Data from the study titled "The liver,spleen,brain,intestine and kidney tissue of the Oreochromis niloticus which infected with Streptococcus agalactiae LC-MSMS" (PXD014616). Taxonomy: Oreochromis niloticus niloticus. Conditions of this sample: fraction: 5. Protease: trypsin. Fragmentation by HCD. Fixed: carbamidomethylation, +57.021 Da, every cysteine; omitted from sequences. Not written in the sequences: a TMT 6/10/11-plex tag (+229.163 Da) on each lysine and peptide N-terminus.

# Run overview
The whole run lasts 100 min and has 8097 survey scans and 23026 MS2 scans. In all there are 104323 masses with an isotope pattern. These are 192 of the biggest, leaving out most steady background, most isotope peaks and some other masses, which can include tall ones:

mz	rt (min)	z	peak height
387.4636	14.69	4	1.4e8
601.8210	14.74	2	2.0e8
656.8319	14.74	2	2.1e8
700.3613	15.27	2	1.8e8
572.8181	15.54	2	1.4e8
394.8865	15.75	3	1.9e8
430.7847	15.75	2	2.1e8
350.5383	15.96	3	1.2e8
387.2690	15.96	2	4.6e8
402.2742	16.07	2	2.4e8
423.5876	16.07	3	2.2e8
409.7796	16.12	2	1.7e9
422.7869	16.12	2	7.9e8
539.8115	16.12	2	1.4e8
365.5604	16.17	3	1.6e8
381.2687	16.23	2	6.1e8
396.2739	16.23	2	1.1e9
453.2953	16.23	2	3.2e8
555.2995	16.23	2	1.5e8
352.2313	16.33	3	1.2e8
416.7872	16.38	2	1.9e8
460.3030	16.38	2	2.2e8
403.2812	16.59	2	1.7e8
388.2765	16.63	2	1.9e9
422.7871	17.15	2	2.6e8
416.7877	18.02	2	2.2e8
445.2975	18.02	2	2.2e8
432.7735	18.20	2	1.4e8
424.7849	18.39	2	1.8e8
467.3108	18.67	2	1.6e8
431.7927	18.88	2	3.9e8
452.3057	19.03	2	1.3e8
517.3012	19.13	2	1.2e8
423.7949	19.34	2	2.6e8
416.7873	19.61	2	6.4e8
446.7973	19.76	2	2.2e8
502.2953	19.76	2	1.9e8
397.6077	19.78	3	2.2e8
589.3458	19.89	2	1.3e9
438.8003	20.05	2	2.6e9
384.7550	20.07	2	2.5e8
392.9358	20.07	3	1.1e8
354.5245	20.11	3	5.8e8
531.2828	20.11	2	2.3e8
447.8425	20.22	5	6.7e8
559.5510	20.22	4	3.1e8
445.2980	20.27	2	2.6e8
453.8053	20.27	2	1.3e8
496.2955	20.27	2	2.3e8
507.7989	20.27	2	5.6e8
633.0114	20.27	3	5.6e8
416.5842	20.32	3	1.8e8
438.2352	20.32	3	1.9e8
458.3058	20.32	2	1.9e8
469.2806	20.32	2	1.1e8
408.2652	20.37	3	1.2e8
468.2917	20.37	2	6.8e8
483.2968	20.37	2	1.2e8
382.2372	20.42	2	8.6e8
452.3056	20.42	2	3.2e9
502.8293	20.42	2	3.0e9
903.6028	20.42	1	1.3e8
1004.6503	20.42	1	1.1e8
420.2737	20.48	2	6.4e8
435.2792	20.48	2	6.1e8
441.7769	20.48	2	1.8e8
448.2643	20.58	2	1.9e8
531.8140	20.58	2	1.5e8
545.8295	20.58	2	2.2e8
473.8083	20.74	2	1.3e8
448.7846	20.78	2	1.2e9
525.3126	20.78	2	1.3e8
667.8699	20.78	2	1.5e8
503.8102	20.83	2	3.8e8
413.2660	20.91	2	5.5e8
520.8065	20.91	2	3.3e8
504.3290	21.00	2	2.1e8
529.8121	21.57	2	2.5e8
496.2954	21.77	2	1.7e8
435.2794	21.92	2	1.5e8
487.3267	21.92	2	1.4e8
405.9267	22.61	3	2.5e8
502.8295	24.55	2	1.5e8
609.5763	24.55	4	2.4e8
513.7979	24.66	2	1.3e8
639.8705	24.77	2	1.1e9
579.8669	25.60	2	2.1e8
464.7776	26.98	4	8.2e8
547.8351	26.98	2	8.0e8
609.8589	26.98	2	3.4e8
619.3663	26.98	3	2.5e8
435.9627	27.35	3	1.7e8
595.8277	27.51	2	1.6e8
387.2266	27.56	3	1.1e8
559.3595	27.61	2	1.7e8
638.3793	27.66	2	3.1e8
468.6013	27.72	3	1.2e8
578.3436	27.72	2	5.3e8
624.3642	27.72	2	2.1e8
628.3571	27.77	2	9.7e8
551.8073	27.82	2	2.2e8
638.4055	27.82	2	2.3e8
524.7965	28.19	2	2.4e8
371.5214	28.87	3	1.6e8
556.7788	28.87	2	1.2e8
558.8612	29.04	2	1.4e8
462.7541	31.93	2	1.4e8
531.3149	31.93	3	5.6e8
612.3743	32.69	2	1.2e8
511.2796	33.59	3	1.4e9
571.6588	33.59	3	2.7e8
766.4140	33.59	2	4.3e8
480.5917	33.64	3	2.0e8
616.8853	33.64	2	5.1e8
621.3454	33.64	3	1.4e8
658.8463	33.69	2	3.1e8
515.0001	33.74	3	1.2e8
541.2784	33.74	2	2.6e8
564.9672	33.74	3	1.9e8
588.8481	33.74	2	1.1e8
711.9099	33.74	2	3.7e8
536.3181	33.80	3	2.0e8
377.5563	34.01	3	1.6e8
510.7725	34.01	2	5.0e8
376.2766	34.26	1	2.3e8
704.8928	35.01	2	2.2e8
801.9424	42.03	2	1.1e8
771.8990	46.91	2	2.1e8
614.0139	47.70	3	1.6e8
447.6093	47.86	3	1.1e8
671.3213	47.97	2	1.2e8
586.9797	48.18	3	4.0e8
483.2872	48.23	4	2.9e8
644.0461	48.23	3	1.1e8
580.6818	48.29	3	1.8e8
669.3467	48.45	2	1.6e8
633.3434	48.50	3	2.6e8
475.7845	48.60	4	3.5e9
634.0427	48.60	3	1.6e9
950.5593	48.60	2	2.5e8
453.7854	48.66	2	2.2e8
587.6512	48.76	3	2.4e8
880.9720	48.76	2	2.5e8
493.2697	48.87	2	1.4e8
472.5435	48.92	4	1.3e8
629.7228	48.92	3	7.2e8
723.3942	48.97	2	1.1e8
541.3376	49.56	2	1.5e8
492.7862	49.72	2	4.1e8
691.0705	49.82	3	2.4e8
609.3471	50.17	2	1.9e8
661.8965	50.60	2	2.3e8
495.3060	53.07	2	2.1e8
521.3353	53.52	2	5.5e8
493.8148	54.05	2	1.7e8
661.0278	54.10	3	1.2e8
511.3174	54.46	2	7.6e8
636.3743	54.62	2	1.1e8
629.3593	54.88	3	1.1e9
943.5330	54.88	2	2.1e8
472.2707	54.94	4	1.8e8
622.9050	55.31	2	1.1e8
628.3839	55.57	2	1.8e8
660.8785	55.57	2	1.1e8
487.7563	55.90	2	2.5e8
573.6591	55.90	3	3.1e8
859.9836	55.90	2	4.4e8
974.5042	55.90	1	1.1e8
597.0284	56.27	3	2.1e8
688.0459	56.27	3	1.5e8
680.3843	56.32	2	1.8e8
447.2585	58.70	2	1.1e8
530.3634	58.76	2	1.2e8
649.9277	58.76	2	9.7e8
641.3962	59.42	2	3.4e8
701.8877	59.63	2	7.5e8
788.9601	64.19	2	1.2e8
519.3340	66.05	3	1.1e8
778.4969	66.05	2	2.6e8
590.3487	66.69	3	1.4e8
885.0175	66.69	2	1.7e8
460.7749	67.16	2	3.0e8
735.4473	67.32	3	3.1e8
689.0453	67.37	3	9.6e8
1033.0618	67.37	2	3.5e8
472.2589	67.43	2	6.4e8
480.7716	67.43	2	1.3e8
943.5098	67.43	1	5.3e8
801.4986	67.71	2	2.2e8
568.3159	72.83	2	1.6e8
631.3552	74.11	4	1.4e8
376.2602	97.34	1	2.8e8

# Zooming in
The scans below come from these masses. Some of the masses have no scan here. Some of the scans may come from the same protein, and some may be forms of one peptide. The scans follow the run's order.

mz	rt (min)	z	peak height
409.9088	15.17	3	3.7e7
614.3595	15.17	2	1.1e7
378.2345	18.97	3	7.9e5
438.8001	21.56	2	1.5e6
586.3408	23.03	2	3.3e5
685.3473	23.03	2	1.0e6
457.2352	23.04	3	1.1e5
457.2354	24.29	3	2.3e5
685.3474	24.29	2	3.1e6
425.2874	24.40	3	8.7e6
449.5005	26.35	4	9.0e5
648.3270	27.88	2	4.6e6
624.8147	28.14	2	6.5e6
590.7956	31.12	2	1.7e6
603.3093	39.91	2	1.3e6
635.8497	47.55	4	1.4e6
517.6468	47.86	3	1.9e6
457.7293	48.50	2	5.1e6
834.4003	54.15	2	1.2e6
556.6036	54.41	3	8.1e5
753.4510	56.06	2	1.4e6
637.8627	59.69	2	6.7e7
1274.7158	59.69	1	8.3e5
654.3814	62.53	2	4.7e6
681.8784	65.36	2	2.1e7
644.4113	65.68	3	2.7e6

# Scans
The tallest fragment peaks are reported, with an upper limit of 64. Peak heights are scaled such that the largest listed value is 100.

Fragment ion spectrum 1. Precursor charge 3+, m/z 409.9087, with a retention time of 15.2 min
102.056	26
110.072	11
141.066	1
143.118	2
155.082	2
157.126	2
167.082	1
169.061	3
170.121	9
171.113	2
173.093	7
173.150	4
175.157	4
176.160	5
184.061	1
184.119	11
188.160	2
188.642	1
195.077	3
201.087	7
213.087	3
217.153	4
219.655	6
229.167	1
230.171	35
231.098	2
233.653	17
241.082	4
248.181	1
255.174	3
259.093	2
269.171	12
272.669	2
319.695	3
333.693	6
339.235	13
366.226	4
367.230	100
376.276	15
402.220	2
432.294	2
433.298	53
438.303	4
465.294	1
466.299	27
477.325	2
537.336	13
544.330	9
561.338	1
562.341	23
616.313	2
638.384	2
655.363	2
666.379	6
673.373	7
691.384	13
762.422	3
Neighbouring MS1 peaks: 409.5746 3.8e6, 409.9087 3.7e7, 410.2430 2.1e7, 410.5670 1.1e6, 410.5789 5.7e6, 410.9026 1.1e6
Peak labels: 102.056 (imm. E); 110.072 (imm. H); 143.118 (internal VA-CO); 171.113 (internal VA); 173.093 (internal AE-CO); 184.119 (b(1)²⁺); 188.642 (y(1)²⁺); 201.087 (internal AE); 217.153 (y(2)²⁺); 230.171 (tag ion); 231.098 (internal EE-CO); 233.653 (b(2)²⁺); 241.082 (internal EE-H2O); 259.093 (internal EE); 269.171 (b(3)²⁺); 272.669 (y(3)-H2O²⁺); 333.693 (b(4)²⁺); 339.235 (a(1)); 367.230 (b(1)); 376.276 (y(1)); 433.298 (y(2)); 438.303 (a(2)); 466.299 (b(2)); 537.336 (b(3)); 544.330 (y(3)-H2O); 562.341 (y(3)); 638.384 (a(4)); 666.379 (b(4)); 673.373 (y(4)-H2O); 691.384 (y(4)); 762.422 (y(5))
Call: HVAEEGK
Confidence in the match: 98%
From: Phosphoglycerate kinase (PGK2, I3KL67)

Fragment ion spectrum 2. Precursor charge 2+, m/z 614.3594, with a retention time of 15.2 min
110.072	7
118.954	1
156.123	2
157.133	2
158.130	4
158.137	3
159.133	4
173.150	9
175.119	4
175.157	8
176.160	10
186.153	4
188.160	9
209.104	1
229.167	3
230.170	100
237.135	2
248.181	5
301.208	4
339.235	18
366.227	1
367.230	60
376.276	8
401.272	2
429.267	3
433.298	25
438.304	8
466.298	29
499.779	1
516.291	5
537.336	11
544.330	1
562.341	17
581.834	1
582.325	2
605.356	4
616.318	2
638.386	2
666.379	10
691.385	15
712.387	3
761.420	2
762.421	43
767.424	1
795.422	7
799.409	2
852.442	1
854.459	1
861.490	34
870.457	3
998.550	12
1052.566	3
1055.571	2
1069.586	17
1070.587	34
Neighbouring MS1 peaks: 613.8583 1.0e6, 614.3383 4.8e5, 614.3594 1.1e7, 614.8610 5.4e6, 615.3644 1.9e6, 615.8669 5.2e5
Same neutral mass as scan 1, at another charge and at about the same time. The peaks in common include scan 1's b(2), b(3), b(4), y(1), y(2), y(3), y(4) and y(5).
Peak labels: 110.072 (imm. H); 230.170 (tag ion); 339.235 (a(1)); 367.230 (b(1)); 376.276 (y(1)); 433.298 (y(2)); 438.304 (a(2)); 466.298 (b(2)); 537.336 (b(3)); 544.330 (y(3)-H2O); 562.341 (y(3)); 605.356 (precursor-H2O²⁺); 638.386 (a(4)); 666.379 (b(4)); 691.385 (y(4)); 762.421 (y(5)); 767.424 (a(5)); 795.422 (b(5)); 852.442 (b(6)); 861.490 (y(6))
Call: HVAEEGK
Confidence in the match: 99%
From: Phosphoglycerate kinase (PGK2, I3KL67)

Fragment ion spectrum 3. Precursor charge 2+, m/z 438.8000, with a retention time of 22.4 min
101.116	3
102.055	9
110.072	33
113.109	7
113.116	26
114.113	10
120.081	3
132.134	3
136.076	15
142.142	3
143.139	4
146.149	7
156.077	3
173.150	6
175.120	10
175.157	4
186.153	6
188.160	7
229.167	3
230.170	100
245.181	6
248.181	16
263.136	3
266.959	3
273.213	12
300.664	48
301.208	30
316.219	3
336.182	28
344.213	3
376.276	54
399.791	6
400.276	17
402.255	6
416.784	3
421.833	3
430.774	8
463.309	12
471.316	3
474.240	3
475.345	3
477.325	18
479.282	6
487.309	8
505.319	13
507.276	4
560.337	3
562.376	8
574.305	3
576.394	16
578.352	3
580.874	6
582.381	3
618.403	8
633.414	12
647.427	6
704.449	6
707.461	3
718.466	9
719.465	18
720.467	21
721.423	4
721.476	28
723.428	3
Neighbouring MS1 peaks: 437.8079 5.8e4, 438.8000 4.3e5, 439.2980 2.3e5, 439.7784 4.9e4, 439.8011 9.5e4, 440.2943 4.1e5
Peak labels: no assignments
Call: not identified

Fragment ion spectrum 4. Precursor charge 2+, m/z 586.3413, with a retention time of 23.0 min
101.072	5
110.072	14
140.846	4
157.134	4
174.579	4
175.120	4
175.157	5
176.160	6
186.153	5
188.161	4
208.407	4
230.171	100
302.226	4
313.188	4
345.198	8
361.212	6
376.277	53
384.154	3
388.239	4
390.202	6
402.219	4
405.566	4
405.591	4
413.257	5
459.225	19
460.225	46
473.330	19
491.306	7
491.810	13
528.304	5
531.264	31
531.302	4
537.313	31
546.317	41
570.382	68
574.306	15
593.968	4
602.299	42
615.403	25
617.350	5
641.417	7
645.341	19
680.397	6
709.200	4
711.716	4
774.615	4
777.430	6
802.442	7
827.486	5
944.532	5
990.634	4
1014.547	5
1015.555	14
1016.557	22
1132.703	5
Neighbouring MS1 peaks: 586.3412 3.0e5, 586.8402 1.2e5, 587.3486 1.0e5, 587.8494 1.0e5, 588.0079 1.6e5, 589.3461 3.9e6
Peak labels: 230.171 (tag ion); 345.198 (b(1)); 376.277 (y(1)); 460.225 (b(2)); 473.330 (y(2)); 531.264 (b(3)); 570.382 (y(3)); 574.306 (a(4)); 602.299 (b(4)); 641.417 (y(4)); 827.486 (y(6))
Call: DDAAPPK
Confidence in the match: 99%
From: Inositol-1-monophosphatase (LOC100712427, I3K906)

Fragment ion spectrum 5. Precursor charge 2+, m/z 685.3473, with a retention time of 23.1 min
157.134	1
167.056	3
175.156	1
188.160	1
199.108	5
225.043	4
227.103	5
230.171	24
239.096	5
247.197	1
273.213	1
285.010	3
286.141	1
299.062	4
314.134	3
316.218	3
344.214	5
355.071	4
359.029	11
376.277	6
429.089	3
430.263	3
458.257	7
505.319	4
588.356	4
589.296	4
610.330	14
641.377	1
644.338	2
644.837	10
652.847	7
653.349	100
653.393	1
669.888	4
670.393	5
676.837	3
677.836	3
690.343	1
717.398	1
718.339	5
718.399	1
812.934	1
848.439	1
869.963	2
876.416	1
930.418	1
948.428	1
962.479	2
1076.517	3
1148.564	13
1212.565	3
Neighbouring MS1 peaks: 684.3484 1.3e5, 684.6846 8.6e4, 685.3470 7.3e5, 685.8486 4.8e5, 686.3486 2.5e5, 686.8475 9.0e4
Peak labels: 230.171 (tag ion); 316.218 (a(1)); 344.214 (b(1)); 376.277 (y(1)); 430.263 (a(2)); 458.257 (b(2)); 505.319 (y(2)); 588.356 (y(3)-CH4SO); 589.296 (b(3)); 653.349 (precursor-CH4SO²⁺); 676.837 (precursor-NH3²⁺); 690.343 (a(4)); 717.398 (y(4)-CH4SO); 718.339 (b(4)); 848.439 (y(5)-CH4SO); 930.418 (b(6)-CH4SO); 962.479 (y(6)-CH4SO)
Call: NNMEM(ox)EK
Confidence in the match: 90%
From: Keratin 18b (LOC100696071, I3KTF3) (or a close relative)

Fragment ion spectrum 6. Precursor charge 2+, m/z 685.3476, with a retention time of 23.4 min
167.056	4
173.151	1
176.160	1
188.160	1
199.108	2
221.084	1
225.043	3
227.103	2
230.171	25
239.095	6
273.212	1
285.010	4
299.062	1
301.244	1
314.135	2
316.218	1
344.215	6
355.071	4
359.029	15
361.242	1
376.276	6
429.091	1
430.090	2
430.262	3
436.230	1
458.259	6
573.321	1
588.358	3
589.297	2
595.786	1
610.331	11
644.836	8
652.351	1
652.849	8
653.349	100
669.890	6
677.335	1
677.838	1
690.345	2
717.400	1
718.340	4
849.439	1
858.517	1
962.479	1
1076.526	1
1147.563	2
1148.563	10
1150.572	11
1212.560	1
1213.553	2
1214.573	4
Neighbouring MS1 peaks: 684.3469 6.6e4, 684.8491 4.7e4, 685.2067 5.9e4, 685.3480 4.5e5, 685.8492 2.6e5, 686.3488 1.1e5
The same precursor as scan 5 and at about the same time. The peaks in common include that scan's b(1), b(2), b(3), b(4) and y(1).
Peak labels: 230.171 (tag ion); 316.218 (a(1)); 344.215 (b(1)); 376.276 (y(1)); 430.262 (a(2)); 458.259 (b(2)); 588.358 (y(3)-CH4SO); 589.297 (b(3)); 652.351 (y(3)); 653.349 (precursor-CH4SO²⁺); 690.345 (a(4)); 717.400 (y(4)-CH4SO); 718.340 (b(4)); 962.479 (y(6)-CH4SO)
Call: NNMEM(ox)EK
Confidence in the match: 90%
From: Keratin 18b (LOC100696071, I3KTF3) (or a close relative)

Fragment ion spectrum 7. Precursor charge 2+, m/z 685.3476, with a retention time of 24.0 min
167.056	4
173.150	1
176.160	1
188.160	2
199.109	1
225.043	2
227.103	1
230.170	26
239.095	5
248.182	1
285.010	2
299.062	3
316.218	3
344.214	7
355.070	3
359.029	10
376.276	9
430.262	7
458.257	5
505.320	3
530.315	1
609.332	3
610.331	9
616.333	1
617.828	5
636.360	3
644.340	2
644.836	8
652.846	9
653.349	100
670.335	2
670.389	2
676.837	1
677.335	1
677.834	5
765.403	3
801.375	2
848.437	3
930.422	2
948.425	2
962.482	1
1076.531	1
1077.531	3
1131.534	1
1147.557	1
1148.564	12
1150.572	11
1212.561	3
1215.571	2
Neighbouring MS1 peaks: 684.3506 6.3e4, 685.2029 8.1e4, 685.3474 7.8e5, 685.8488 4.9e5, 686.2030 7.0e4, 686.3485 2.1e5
The same precursor as scan 6. A modification may sit on another residue here, which would move the fragments between the two sites. The peaks in common include that scan's b(1), b(2) and y(1).
Peak labels: 230.170 (tag ion); 316.218 (a(1)); 344.214 (b(1)); 376.276 (y(1)); 430.262 (a(2)); 458.257 (b(2)); 505.320 (y(2)); 636.360 (y(3)); 653.349 (precursor-CH4SO²⁺); 670.335 (b(4)-CH4SO); 676.837 (precursor-NH3²⁺); 677.335 (precursor-NH3²⁺ iso1); 765.403 (y(4)); 801.375 (b(5)-CH4SO); 848.437 (y(5)-CH4SO); 930.422 (b(6)-CH4SO); 962.482 (y(6)-CH4SO)
Call: NNM(ox)EMEK
Confidence in the match: 90%
From: Keratin 18b (LOC100696071, I3KTF3) (or a close relative)

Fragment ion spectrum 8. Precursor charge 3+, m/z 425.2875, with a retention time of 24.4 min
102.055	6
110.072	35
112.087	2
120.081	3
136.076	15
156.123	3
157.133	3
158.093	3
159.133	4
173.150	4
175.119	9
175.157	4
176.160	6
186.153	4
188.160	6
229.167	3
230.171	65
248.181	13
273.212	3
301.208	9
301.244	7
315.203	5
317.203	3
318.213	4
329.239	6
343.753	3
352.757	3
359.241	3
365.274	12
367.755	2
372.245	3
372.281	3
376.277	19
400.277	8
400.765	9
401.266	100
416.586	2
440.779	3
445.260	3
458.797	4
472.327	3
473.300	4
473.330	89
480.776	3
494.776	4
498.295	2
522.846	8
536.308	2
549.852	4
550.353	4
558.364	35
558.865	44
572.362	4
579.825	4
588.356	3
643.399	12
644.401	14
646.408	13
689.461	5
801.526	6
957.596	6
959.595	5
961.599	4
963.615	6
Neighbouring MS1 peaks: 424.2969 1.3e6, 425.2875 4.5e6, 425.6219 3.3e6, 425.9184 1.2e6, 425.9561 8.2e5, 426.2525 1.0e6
Peak labels: no assignments
Call: no reliable match

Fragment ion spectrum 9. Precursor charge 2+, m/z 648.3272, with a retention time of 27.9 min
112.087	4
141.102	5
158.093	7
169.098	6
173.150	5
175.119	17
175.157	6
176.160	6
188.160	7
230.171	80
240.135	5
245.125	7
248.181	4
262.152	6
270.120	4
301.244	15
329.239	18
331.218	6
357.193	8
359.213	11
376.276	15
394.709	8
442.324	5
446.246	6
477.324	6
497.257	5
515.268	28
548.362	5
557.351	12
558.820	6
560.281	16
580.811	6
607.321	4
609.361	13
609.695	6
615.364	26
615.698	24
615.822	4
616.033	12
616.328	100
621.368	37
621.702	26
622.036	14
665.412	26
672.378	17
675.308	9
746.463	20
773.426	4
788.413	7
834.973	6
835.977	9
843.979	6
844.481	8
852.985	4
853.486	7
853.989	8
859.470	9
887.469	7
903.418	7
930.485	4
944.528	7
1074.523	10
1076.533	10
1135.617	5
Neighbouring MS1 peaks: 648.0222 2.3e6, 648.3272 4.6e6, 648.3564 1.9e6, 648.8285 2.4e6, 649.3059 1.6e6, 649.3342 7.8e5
Peak labels: 112.087 (imm. R-NH3); 158.093 (y(1)-NH3); 175.119 (y(1)); 230.171 (tag ion); 245.125 (y(2)-NH3); 262.152 (y(2)); 301.244 (a(1)); 329.239 (b(1)); 442.324 (b(2)); 557.351 (b(3)); 560.281 (y(5)-CH4SO); 616.328 (precursor-CH4SO²⁺); 672.378 (b(4)); 675.308 (y(6)-CH4SO); 773.426 (b(5)); 859.470 (a(6)); 887.469 (b(6)); 903.418 (y(8)-CH4SO)
Call: VLDDTNM(ox)SR
Confidence in the match: 90%
From: Keratin 18b (LOC100696071, I3KTF3) (or a close relative)

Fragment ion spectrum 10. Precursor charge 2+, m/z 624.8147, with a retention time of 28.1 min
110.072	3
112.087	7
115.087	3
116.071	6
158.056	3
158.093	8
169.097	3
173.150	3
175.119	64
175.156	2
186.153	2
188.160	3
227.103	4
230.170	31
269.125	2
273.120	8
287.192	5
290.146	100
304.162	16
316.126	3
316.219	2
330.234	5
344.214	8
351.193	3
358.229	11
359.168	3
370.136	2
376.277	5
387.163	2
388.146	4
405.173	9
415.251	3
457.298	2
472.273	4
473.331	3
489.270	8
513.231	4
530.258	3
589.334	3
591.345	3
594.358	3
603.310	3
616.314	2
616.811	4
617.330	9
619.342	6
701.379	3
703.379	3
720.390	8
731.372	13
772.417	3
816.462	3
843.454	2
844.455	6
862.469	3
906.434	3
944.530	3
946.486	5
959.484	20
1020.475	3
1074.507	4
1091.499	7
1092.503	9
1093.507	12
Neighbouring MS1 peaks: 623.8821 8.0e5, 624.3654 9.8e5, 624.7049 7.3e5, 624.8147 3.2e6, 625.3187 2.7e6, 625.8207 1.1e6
Peak labels: 112.087 (imm. R-NH3); 158.093 (y(1)-NH3); 175.119 (y(1)); 230.170 (tag ion); 273.120 (y(2)-NH3); 287.192 (b(1)); 290.146 (y(2)); 330.234 (a(2)); 358.229 (b(2)); 387.163 (y(3)-H2O); 388.146 (y(3)-NH3); 405.173 (y(3)); 489.270 (b(3)); 589.334 (a(4)); 617.330 (b(4)); 703.379 (a(5)); 731.372 (b(5)); 816.462 (a(6)); 844.455 (b(6)); 959.484 (b(7)); 1074.507 (b(8))
Call: GAMQNLN(deam)DR
Confidence in the match: 99%
From: Keratin 18b (LOC100696071, I3KTF3) (or a close relative)

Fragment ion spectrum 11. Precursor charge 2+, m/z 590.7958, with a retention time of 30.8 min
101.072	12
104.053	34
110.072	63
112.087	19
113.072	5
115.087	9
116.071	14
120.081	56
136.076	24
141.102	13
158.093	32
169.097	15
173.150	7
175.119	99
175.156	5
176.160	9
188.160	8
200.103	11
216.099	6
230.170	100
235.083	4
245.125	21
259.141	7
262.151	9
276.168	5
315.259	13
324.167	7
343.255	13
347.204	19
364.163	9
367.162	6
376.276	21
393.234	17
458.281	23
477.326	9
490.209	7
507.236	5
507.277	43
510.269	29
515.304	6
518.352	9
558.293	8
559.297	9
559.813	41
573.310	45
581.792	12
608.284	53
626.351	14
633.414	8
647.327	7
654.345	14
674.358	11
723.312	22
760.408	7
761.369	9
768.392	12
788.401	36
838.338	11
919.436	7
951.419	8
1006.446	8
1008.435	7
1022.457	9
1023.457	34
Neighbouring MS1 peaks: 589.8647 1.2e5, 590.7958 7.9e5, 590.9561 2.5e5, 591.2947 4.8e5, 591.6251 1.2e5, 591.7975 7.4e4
Peak labels: 104.053 (imm. M); 112.087 (imm. R-NH3); 158.093 (y(1)-NH3); 175.119 (y(1)); 230.170 (tag ion); 245.125 (y(2)-NH3); 262.151 (y(2)); 315.259 (a(1)); 343.255 (b(1)); 458.281 (b(2)); 490.209 (y(4)-NH3); 507.236 (y(4)); 573.310 (b(3)); 581.792 (precursor-H2O²⁺); 608.284 (y(5)); 674.358 (b(4)); 723.312 (y(6)); 760.408 (a(5)); 788.401 (b(5)); 838.338 (y(7)); 919.436 (b(6))
Call: LDDTNMSR
Confidence in the match: 99%
From: Keratin 18b (LOC100696071, I3KTF3) (or a close relative)

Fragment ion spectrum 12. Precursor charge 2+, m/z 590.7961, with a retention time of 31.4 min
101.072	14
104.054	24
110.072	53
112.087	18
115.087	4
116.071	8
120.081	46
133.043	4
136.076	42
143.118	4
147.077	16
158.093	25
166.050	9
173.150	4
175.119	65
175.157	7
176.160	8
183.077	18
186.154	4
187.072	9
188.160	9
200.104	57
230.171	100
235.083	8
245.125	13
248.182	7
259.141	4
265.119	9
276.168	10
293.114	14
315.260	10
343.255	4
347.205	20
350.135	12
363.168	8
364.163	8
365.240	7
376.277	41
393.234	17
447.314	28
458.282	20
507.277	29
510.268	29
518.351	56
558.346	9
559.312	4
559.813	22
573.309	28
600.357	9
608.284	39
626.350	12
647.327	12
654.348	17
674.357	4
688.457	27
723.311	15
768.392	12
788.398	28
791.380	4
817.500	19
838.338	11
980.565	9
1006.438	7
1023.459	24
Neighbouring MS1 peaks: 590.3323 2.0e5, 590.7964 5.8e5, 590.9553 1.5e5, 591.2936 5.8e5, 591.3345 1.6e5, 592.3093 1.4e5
The same precursor as scan 11. Recurring here: scan 11's b(2), b(3), b(4), b(5), y(1), y(5), y(6) and y(7).
Peak labels: 104.054 (imm. M); 112.087 (imm. R-NH3); 158.093 (y(1)-NH3); 175.119 (y(1)); 230.171 (tag ion); 245.125 (y(2)-NH3); 315.260 (a(1)); 343.255 (b(1)); 458.282 (b(2)); 573.309 (b(3)); 608.284 (y(5)); 674.357 (b(4)); 723.311 (y(6)); 788.398 (b(5)); 838.338 (y(7))
Call: LDDTNMSR
Confidence in the match: 99%
From: Keratin 18b (LOC100696071, I3KTF3) (or a close relative)

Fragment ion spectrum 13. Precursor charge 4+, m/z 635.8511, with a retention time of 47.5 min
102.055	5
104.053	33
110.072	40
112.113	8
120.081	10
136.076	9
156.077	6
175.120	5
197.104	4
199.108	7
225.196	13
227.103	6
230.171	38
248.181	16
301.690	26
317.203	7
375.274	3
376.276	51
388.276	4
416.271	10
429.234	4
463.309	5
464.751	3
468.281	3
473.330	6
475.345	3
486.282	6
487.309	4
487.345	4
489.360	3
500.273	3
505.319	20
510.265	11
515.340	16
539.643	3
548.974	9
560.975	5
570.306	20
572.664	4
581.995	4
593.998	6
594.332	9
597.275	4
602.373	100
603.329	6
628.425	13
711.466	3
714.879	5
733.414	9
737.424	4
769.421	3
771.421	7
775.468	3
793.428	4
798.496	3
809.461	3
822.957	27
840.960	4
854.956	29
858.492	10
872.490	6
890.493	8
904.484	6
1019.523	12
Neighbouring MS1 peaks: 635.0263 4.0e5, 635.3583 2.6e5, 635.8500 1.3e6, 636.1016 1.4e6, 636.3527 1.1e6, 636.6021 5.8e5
Peak labels: 102.055 (imm. E); 104.053 (imm. M); 110.072 (imm. H); 199.108 (internal PE-CO); 227.103 (internal PE); 230.171 (tag ion); 301.690 (y(3)²⁺); 317.203 (b(1)); 376.276 (y(1)); 388.276 (a(2)); 416.271 (b(2)); 487.309 (y(2)-H2O); 487.345 (a(3)); 505.319 (y(2)); 515.340 (b(3)); 570.306 (b(14)³⁺); 602.373 (y(3)); 603.329 (b(15)³⁺); 628.425 (b(4)); 711.466 (b(5)-CH4SO); 714.879 (y(11)²⁺); 733.414 (y(4)); 769.421 (b(12)²⁺); 771.421 (y(12)²⁺); 775.468 (b(5)); 798.496 (b(6)-CH4SO); 854.956 (b(14)²⁺); 904.484 (b(15)²⁺)
Call: SVVLM(ox)SHLGRPDGNVMPEK
Confidence in the match: 99%
From: Phosphoglycerate kinase (PGK2, I3KL67)

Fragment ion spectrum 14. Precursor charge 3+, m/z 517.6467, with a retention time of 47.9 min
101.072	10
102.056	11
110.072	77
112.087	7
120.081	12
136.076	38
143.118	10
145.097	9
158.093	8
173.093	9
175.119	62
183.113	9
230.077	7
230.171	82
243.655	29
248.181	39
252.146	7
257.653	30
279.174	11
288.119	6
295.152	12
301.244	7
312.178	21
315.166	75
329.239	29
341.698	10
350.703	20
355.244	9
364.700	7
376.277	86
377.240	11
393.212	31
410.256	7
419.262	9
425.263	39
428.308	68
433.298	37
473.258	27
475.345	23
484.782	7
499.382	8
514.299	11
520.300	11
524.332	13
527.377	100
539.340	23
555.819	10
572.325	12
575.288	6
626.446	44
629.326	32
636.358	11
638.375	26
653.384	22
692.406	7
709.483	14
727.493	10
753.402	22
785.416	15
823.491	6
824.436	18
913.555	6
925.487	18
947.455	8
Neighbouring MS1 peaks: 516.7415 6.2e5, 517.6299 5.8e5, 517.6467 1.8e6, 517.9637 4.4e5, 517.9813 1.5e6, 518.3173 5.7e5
Peak labels: 110.072 (imm. H); 112.087 (imm. R-NH3); 145.097 (internal TA-CO); 158.093 (y(1)-NH3); 173.093 (internal TA); 175.119 (y(1)); 230.077 (internal DN); 230.171 (tag ion); 288.119 (internal TAD); 295.152 (y(2)-NH3); 301.244 (a(1)); 312.178 (y(2)); 329.239 (b(1)); 425.263 (y(3)); 428.308 (b(2)); 499.382 (a(3)); 524.332 (y(4)); 527.377 (b(3)); 626.446 (b(4)); 638.375 (y(5)); 709.483 (b(5)-H2O); 727.493 (b(5)); 753.402 (y(6)); 824.436 (y(7)); 913.555 (b(7)); 925.487 (y(8))
Call: VVVVTADNVIHR
Confidence in the match: 99%
From: Serine/threonine-protein phosphatase CPPED1 (cpped1, I3KUS8)

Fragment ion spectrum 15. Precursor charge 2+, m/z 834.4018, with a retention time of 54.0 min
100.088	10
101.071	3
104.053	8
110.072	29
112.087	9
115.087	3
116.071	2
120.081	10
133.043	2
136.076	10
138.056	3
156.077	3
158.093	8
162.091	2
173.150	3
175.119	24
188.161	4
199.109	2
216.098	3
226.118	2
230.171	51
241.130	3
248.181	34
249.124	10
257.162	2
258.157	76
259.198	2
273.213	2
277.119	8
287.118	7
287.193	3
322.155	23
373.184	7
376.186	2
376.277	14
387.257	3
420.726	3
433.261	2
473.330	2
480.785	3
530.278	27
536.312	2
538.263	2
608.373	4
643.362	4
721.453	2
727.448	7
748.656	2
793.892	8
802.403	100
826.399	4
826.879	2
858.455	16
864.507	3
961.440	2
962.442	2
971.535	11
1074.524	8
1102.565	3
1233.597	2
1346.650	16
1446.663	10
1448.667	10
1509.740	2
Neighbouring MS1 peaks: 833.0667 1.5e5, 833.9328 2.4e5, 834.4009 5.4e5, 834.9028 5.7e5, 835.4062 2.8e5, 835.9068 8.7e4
Peak labels: 101.071 (imm. Q); 104.053 (imm. M); 112.087 (imm. R-NH3); 158.093 (y(1)-NH3); 175.119 (y(1)); 230.171 (tag ion); 258.157 (y(2)-CH4SO); 259.198 (a(1)); 287.193 (b(1)); 322.155 (y(2)); 373.184 (y(3)-CH4SO); 387.257 (a(2)); 530.278 (b(3)); 643.362 (b(4)); 802.403 (precursor-CH4SO²⁺); 858.455 (b(6)); 961.440 (y(8)-CH4SO); 962.442 (y(8)-CH4SO iso1); 971.535 (b(7)); 1074.524 (y(9)-CH4SO); 1346.650 (b(10))
Call: GQDLSQIMEDM(ox)R
Confidence in the match: 99%
From: Keratin 18b (LOC100696071, I3KTF3) (or a close relative)

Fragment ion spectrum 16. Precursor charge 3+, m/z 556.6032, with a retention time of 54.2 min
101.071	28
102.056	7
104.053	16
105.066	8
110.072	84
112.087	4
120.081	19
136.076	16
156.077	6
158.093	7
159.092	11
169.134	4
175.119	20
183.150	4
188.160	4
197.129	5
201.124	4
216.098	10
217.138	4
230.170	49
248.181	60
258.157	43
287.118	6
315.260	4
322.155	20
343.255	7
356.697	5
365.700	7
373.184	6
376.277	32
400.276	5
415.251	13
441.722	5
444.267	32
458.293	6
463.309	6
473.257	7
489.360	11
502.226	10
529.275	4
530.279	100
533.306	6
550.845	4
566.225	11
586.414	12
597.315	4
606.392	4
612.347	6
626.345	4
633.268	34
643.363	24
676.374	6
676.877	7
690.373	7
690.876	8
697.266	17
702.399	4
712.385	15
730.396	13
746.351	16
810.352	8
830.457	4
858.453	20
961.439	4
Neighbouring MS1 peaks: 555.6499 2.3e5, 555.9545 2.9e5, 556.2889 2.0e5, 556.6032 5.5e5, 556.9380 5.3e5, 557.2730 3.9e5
The same neutral mass as scan 15, in a different charge state and at about the same time. Shared peaks include scan 15's b(3), b(4), b(6), y(1) and y(2).
Peak labels: 101.071 (imm. Q); 102.056 (imm. E); 104.053 (imm. M); 112.087 (imm. R-NH3); 158.093 (y(1)-NH3); 175.119 (y(1)); 230.170 (tag ion); 258.157 (y(2)-CH4SO); 322.155 (y(2)); 373.184 (y(3)-CH4SO); 415.251 (b(2)); 502.226 (y(4)-CH4SO); 530.279 (b(3)); 566.225 (y(4)); 633.268 (y(5)-CH4SO); 643.363 (b(4)); 697.266 (y(5)); 702.399 (a(5)); 712.385 (b(5)-H2O); 730.396 (b(5)); 746.351 (y(6)-CH4SO); 810.352 (y(6)); 830.457 (a(6)); 858.453 (b(6)); 961.439 (y(8)-CH4SO)
Call: GQDLSQIMEDM(ox)R
Confidence in the match: 99%
From: Keratin 18b (LOC100696071, I3KTF3) (or a close relative)

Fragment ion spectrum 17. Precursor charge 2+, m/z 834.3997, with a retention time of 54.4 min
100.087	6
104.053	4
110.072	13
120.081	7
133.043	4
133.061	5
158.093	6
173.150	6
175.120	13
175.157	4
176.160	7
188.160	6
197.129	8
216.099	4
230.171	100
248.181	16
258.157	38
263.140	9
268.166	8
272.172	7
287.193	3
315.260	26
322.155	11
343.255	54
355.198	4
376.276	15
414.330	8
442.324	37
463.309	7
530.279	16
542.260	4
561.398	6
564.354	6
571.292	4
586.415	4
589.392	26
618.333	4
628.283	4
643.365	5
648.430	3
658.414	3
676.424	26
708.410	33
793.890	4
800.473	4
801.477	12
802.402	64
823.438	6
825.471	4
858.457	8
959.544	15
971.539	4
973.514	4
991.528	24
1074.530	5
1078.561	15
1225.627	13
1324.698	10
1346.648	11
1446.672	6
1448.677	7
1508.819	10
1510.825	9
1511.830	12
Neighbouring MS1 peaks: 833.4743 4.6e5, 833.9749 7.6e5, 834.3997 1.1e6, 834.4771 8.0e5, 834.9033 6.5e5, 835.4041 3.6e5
The same neutral mass as scan 16, in a different charge state and at about the same time. The peaks in common include that scan's b(3), b(4), b(6), y(1) and y(2).
Peak labels: 104.053 (imm. M); 158.093 (y(1)-NH3); 175.120 (y(1)); 230.171 (tag ion); 258.157 (y(2)-CH4SO); 287.193 (b(1)); 322.155 (y(2)); 530.279 (b(3)); 643.365 (b(4)); 802.402 (precursor-CH4SO²⁺); 858.457 (b(6)); 971.539 (b(7)); 1074.530 (y(9)-CH4SO); 1346.648 (b(10))
Call: GQDLSQIMEDM(ox)R
Confidence in the match: 90%
From: Keratin 18b (LOC100696071, I3KTF3) (or a close relative)
Probably mixed in: IVFSPADGSTSK [z=2] - 376.276 (y(1)); 442.324 (b(2)); 463.309 (y(2)); 564.354 (y(3)); 589.392 (b(3)); 676.424 (b(4)); 708.410 (y(5)); 823.438 (y(6)); 959.544 (b(7)); 991.528 (y(8)); 1078.561 (y(9)); 1225.627 (y(10)); 1324.698 (y(11))

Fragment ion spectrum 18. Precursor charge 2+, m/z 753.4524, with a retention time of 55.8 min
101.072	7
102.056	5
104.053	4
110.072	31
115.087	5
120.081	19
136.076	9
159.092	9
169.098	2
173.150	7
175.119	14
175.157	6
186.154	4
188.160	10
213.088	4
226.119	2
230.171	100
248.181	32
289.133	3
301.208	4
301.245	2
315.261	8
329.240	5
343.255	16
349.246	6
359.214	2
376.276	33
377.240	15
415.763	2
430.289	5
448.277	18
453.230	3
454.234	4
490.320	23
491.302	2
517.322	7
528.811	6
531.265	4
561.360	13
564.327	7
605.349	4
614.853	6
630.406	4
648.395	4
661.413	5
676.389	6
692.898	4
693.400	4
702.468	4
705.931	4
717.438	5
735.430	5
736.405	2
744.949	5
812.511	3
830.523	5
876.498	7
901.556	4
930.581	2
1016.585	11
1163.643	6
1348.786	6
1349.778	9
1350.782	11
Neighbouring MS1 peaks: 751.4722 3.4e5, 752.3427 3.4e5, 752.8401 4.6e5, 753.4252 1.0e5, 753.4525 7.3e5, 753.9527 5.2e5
Peak labels: 230.171 (tag ion); 315.261 (a(1)); 343.255 (b(1)); 376.276 (y(1)); 430.289 (b(2)); 490.320 (y(2)); 517.322 (b(3)); 605.349 (y(3)); 630.406 (b(4)); 676.389 (y(4)); 717.438 (b(5)); 744.949 (precursor-NH3²⁺); 812.511 (b(6)-H2O); 830.523 (b(6)); 876.498 (y(6)); 901.556 (b(7)); 1016.585 (b(8)); 1163.643 (y(9))
Call: LSSISLADNK
Confidence in the match: 99%
From: Ig-like domain-containing protein (LOC102079786, I3J5X6)

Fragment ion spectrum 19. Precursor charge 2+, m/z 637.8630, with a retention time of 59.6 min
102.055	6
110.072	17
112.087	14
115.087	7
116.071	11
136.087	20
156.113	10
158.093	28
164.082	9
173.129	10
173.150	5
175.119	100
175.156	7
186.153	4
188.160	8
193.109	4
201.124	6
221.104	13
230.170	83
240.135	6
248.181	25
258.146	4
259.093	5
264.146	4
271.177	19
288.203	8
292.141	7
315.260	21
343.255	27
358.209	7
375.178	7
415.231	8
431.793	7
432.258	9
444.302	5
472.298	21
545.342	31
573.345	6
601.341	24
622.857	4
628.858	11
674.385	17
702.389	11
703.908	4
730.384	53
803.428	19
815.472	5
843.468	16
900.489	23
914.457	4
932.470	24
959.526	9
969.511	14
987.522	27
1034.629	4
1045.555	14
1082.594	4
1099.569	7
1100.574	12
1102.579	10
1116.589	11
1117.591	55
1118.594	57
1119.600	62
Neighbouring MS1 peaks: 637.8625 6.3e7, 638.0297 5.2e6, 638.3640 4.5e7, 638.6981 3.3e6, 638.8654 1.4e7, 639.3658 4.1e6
Peak labels: 102.055 (imm. E); 112.087 (imm. R-NH3); 158.093 (y(1)-NH3); 173.129 (internal SL-CO); 175.119 (y(1)); 201.124 (internal SL); 230.170 (tag ion); 240.135 (internal LGS-H2O); 258.146 (internal LGS); 259.093 (internal EE); 271.177 (y(2)-NH3); 288.203 (y(2)); 315.260 (a(1)); 343.255 (b(1)); 358.209 (y(3)-NH3); 415.231 (y(4)-NH3); 432.258 (y(4)); 444.302 (a(2)); 472.298 (b(2)); 545.342 (y(5)); 573.345 (a(3)); 601.341 (b(3)); 628.858 (precursor-H2O²⁺); 674.385 (y(6)); 702.389 (a(4)); 730.384 (b(4)); 803.428 (y(7)); 815.472 (a(5)); 843.468 (b(5)); 900.489 (b(6)); 914.457 (y(8)-H2O); 932.470 (y(8)); 959.526 (a(7)); 969.511 (b(7)-H2O); 987.522 (b(7)); 1082.594 (b(8)-H2O)
Call: LEEELGSLR
Confidence in the match: 99%
From: Keratin 18b (LOC100696071, I3KTF3) (or a close relative)

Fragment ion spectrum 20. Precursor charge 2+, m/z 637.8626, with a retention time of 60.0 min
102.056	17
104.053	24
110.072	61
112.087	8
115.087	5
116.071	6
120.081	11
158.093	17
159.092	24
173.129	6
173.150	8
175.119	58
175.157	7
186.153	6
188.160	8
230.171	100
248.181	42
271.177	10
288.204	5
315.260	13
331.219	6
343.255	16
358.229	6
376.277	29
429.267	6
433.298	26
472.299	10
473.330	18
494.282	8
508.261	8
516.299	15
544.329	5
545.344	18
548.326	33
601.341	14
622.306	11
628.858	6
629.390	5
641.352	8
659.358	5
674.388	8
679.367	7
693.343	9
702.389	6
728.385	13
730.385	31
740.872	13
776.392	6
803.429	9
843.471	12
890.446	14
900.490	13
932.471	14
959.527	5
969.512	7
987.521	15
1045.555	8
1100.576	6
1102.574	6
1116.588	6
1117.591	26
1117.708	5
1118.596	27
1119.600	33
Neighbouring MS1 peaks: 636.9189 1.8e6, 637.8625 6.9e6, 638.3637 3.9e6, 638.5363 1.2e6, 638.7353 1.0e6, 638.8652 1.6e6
The same precursor as scan 19 and at about the same time. The peaks in common include scan 19's b(6), b(7), y(1), y(2), y(5), y(6), y(7) and y(8).
Peak labels: 102.056 (imm. E); 112.087 (imm. R-NH3); 158.093 (y(1)-NH3); 175.119 (y(1)); 230.171 (tag ion); 271.177 (y(2)-NH3); 288.204 (y(2)); 315.260 (a(1)); 343.255 (b(1)); 472.299 (b(2)); 545.344 (y(5)); 601.341 (b(3)); 628.858 (precursor-H2O²⁺); 674.388 (y(6)); 702.389 (a(4)); 730.385 (b(4)); 803.429 (y(7)); 843.471 (b(5)); 900.490 (b(6)); 932.471 (y(8)); 959.527 (a(7)); 969.512 (b(7)-H2O); 987.521 (b(7))
Call: LEEELGSLR
Confidence in the match: 99%
From: Keratin 18b (LOC100696071, I3KTF3) (or a close relative)

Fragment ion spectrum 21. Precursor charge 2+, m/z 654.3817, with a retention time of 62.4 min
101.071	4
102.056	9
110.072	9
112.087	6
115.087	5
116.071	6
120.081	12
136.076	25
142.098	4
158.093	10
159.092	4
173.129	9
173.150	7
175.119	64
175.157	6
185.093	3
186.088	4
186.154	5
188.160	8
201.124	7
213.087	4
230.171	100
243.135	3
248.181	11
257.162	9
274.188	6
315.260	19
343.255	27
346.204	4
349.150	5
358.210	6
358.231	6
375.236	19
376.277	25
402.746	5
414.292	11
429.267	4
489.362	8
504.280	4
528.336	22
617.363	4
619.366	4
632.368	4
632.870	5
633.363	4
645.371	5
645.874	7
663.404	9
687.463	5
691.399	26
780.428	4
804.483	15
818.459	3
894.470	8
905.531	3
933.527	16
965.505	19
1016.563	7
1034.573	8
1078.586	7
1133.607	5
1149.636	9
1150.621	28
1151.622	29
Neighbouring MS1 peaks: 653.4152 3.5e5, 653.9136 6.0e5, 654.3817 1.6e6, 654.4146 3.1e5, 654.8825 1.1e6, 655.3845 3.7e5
Peak labels: 102.056 (imm. E); 112.087 (imm. R-NH3); 136.076 (imm. Y); 158.093 (y(1)-NH3); 173.129 (internal TV-CO); 175.119 (y(1)); 186.088 (internal AN); 201.124 (internal TV); 230.171 (tag ion); 243.135 (internal LE); 257.162 (y(2)-NH3); 274.188 (y(2)); 315.260 (a(1)); 343.255 (b(1)); 349.150 (internal ANY); 358.210 (y(3)-NH3); 375.236 (y(3)); 414.292 (b(2)); 504.280 (y(4)); 528.336 (b(3)); 617.363 (y(5)); 645.371 (precursor-H2O²⁺); 645.874 (precursor-NH3²⁺); 663.404 (a(4)); 691.399 (b(4)); 780.428 (y(6)); 804.483 (b(5)); 894.470 (y(7)); 905.531 (a(6)); 933.527 (b(6)); 965.505 (y(8)); 1016.563 (b(7)-H2O); 1034.573 (b(7))
Call: LANYLETVR
Confidence in the match: 99%
From: Keratin 18b (LOC100696071, I3KTF3) (or a close relative)

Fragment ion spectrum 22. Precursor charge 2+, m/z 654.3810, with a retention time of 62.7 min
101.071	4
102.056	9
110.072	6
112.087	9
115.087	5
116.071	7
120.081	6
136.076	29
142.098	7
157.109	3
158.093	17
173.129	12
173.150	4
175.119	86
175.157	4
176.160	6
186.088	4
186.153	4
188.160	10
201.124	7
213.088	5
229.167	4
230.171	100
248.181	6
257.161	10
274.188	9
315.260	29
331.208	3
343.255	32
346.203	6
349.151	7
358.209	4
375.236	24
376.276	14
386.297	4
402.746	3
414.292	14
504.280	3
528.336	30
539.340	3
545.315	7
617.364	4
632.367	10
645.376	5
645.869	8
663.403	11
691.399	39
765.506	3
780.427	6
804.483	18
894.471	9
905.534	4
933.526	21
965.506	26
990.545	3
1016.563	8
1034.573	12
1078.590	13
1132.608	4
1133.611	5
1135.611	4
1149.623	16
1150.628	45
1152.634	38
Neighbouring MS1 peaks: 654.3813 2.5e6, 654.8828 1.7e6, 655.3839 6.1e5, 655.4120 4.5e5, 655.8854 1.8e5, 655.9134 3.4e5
Same precursor as scan 21 and at about the same time. The peaks in common include scan 21's y(1), y(2), y(3), y(4), y(5), y(6), y(7) and y(8).
Peak labels: 102.056 (imm. E); 112.087 (imm. R-NH3); 136.076 (imm. Y); 157.109 (y(1)-H2O); 158.093 (y(1)-NH3); 173.129 (internal TV-CO); 175.119 (y(1)); 186.088 (internal AN); 201.124 (internal TV); 230.171 (tag ion); 257.161 (y(2)-NH3); 274.188 (y(2)); 315.260 (a(1)); 343.255 (b(1)); 349.151 (internal ANY); 358.209 (y(3)-NH3); 375.236 (y(3)); 386.297 (a(2)); 414.292 (b(2)); 504.280 (y(4)); 528.336 (b(3)); 617.364 (y(5)); 645.376 (precursor-H2O²⁺); 645.869 (precursor-NH3²⁺); 663.403 (a(4)); 691.399 (b(4)); 780.427 (y(6)); 804.483 (b(5)); 894.471 (y(7)); 905.534 (a(6)); 933.526 (b(6)); 965.506 (y(8)); 1016.563 (b(7)-H2O); 1034.573 (b(7))
Call: LANYLETVR
Confidence in the match: 99%
From: Keratin 18b (LOC100696071, I3KTF3) (or a close relative)

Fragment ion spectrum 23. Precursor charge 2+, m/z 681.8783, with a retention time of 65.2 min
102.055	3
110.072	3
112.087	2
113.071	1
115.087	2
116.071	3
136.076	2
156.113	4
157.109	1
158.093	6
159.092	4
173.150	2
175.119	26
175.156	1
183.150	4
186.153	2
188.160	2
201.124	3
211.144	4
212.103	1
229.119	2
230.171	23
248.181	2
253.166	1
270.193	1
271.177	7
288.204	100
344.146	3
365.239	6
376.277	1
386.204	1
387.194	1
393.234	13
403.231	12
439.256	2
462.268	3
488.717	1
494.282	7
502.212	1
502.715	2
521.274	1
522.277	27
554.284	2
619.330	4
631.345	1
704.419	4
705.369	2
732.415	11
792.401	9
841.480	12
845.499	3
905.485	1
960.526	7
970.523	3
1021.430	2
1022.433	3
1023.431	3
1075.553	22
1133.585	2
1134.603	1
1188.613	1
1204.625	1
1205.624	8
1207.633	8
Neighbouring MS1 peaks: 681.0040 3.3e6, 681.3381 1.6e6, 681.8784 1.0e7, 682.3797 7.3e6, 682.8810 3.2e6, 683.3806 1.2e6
Peak labels: 102.055 (imm. E); 112.087 (imm. R-NH3); 136.076 (imm. Y); 157.109 (y(1)-H2O); 158.093 (y(1)-NH3); 175.119 (y(1)); 183.150 (internal PI-CO); 201.124 (internal ID-CO); 211.144 (internal PI); 229.119 (internal ID); 230.171 (tag ion); 270.193 (y(2)-H2O); 271.177 (y(2)-NH3); 288.204 (y(2)); 344.146 (internal IDD); 365.239 (a(1)); 386.204 (y(3)-NH3); 393.234 (b(1)); 403.231 (y(3)); 439.256 (internal PIID); 494.282 (a(2)); 522.277 (b(2)); 554.284 (internal PIIDD); 619.330 (b(3)); 631.345 (y(5)); 704.419 (a(4)); 732.415 (b(4)); 841.480 (y(7)); 845.499 (b(5)); 960.526 (b(6)); 970.523 (y(8)); 1075.553 (b(7))
Call: YEPIIDDLR
Confidence in the match: 99%
From: Keratin 18b (LOC100696071, I3KTF3) (or a close relative)

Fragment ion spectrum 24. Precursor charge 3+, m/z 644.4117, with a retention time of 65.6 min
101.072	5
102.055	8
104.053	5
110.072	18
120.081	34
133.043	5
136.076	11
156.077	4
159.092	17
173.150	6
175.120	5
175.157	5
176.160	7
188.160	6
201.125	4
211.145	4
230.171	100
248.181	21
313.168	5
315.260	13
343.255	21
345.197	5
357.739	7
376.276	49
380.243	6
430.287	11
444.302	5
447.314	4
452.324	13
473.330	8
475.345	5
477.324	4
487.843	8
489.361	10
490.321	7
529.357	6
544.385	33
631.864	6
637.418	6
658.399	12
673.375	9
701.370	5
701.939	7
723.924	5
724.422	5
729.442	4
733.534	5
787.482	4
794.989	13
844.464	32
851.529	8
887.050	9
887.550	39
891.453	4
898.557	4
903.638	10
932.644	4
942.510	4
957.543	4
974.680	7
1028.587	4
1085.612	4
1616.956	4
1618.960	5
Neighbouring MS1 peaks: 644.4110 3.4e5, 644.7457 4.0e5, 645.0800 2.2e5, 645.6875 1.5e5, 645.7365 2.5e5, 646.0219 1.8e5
Peak labels: 102.055 (imm. E); 230.171 (tag ion); 315.260 (a(1)); 343.255 (b(1)); 376.276 (y(1)); 430.287 (b(2)); 452.324 (y(4)²⁺); 487.843 (y(5)²⁺); 529.357 (b(3)); 544.385 (y(6)²⁺); 637.418 (y(8)²⁺); 658.399 (b(4)); 701.939 (y(9)²⁺); 729.442 (b(5)); 733.534 (y(2)); 794.989 (y(11)²⁺); 844.464 (b(6)); 903.638 (y(4)); 957.543 (b(7)); 974.680 (y(5)); 1028.587 (b(8)); 1085.612 (b(9))
Call: LSVEADIAGLKK
Confidence in the match: 99%
From: Keratin 18b (LOC100696071, I3KTF3) (or a close relative)

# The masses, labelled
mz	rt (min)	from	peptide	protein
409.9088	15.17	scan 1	HVAEEGK	PGK2
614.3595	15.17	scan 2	HVAEEGK	PGK2
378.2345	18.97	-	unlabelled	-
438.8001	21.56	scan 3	unlabelled	-
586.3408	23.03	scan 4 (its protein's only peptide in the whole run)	DDAAPPK	Inositol-1-monophosphatase (I3K906) (rests on one peptide)
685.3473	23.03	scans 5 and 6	NNMEM(ox)EK	Keratin 18b (I3KTF3) (or a close relative)
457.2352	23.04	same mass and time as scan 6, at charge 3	NNMEM(ox)EK	Keratin 18b (I3KTF3) (or a close relative)
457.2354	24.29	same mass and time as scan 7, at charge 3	NNM(ox)EMEK	Keratin 18b (I3KTF3) (or a close relative)
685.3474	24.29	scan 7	NNM(ox)EMEK	Keratin 18b (I3KTF3) (or a close relative)
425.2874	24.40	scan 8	unlabelled	-
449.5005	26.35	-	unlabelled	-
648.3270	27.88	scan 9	VLDDTNM(ox)SR	Keratin 18b (I3KTF3) (or a close relative)
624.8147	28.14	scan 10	GAMQNLN(deam)DR	Keratin 18b (I3KTF3) (or a close relative)
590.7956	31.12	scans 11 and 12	LDDTNMSR	Keratin 18b (I3KTF3) (or a close relative)
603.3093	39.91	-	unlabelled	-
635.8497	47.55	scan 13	SVVLM(ox)SHLGRPDGNVMPEK	PGK2
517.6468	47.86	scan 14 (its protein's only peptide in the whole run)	VVVVTADNVIHR	cpped1 (rests on one peptide)
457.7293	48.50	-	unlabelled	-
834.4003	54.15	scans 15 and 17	GQDLSQIMEDM(ox)R	Keratin 18b (I3KTF3) (or a close relative)
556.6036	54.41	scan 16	GQDLSQIMEDM(ox)R	Keratin 18b (I3KTF3) (or a close relative)
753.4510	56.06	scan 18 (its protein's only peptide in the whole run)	LSSISLADNK	Ig-like domain-containing protein (I3J5X6) (rests on one peptide)
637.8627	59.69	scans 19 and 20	LEEELGSLR	Keratin 18b (I3KTF3) (or a close relative)
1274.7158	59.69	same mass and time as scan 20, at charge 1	LEEELGSLR	Keratin 18b (I3KTF3) (or a close relative)
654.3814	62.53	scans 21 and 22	LANYLETVR	Keratin 18b (I3KTF3) (or a close relative)
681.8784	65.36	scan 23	YEPIIDDLR	Keratin 18b (I3KTF3) (or a close relative)
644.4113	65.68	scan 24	LSVEADIAGLKK	Keratin 18b (I3KTF3) (or a close relative)

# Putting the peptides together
- Scans 1, 2 and 13: 2 peptides of Phosphoglycerate kinase (PGK2, I3KL67). These scans cover residues 57-75 and 125-131 of its 417 residues.
- Scans 5, 6, 7, 9, 10, 11, 12, 15, 16, 17, 19, 20, 21, 22, 23 and 24: 9 peptides of Keratin 18b (LOC100696071, I3KTF3). These scans cover residues 90-107, 137-145, 184-204, 250-261, 339-345 and 353-361 of its 410 residues.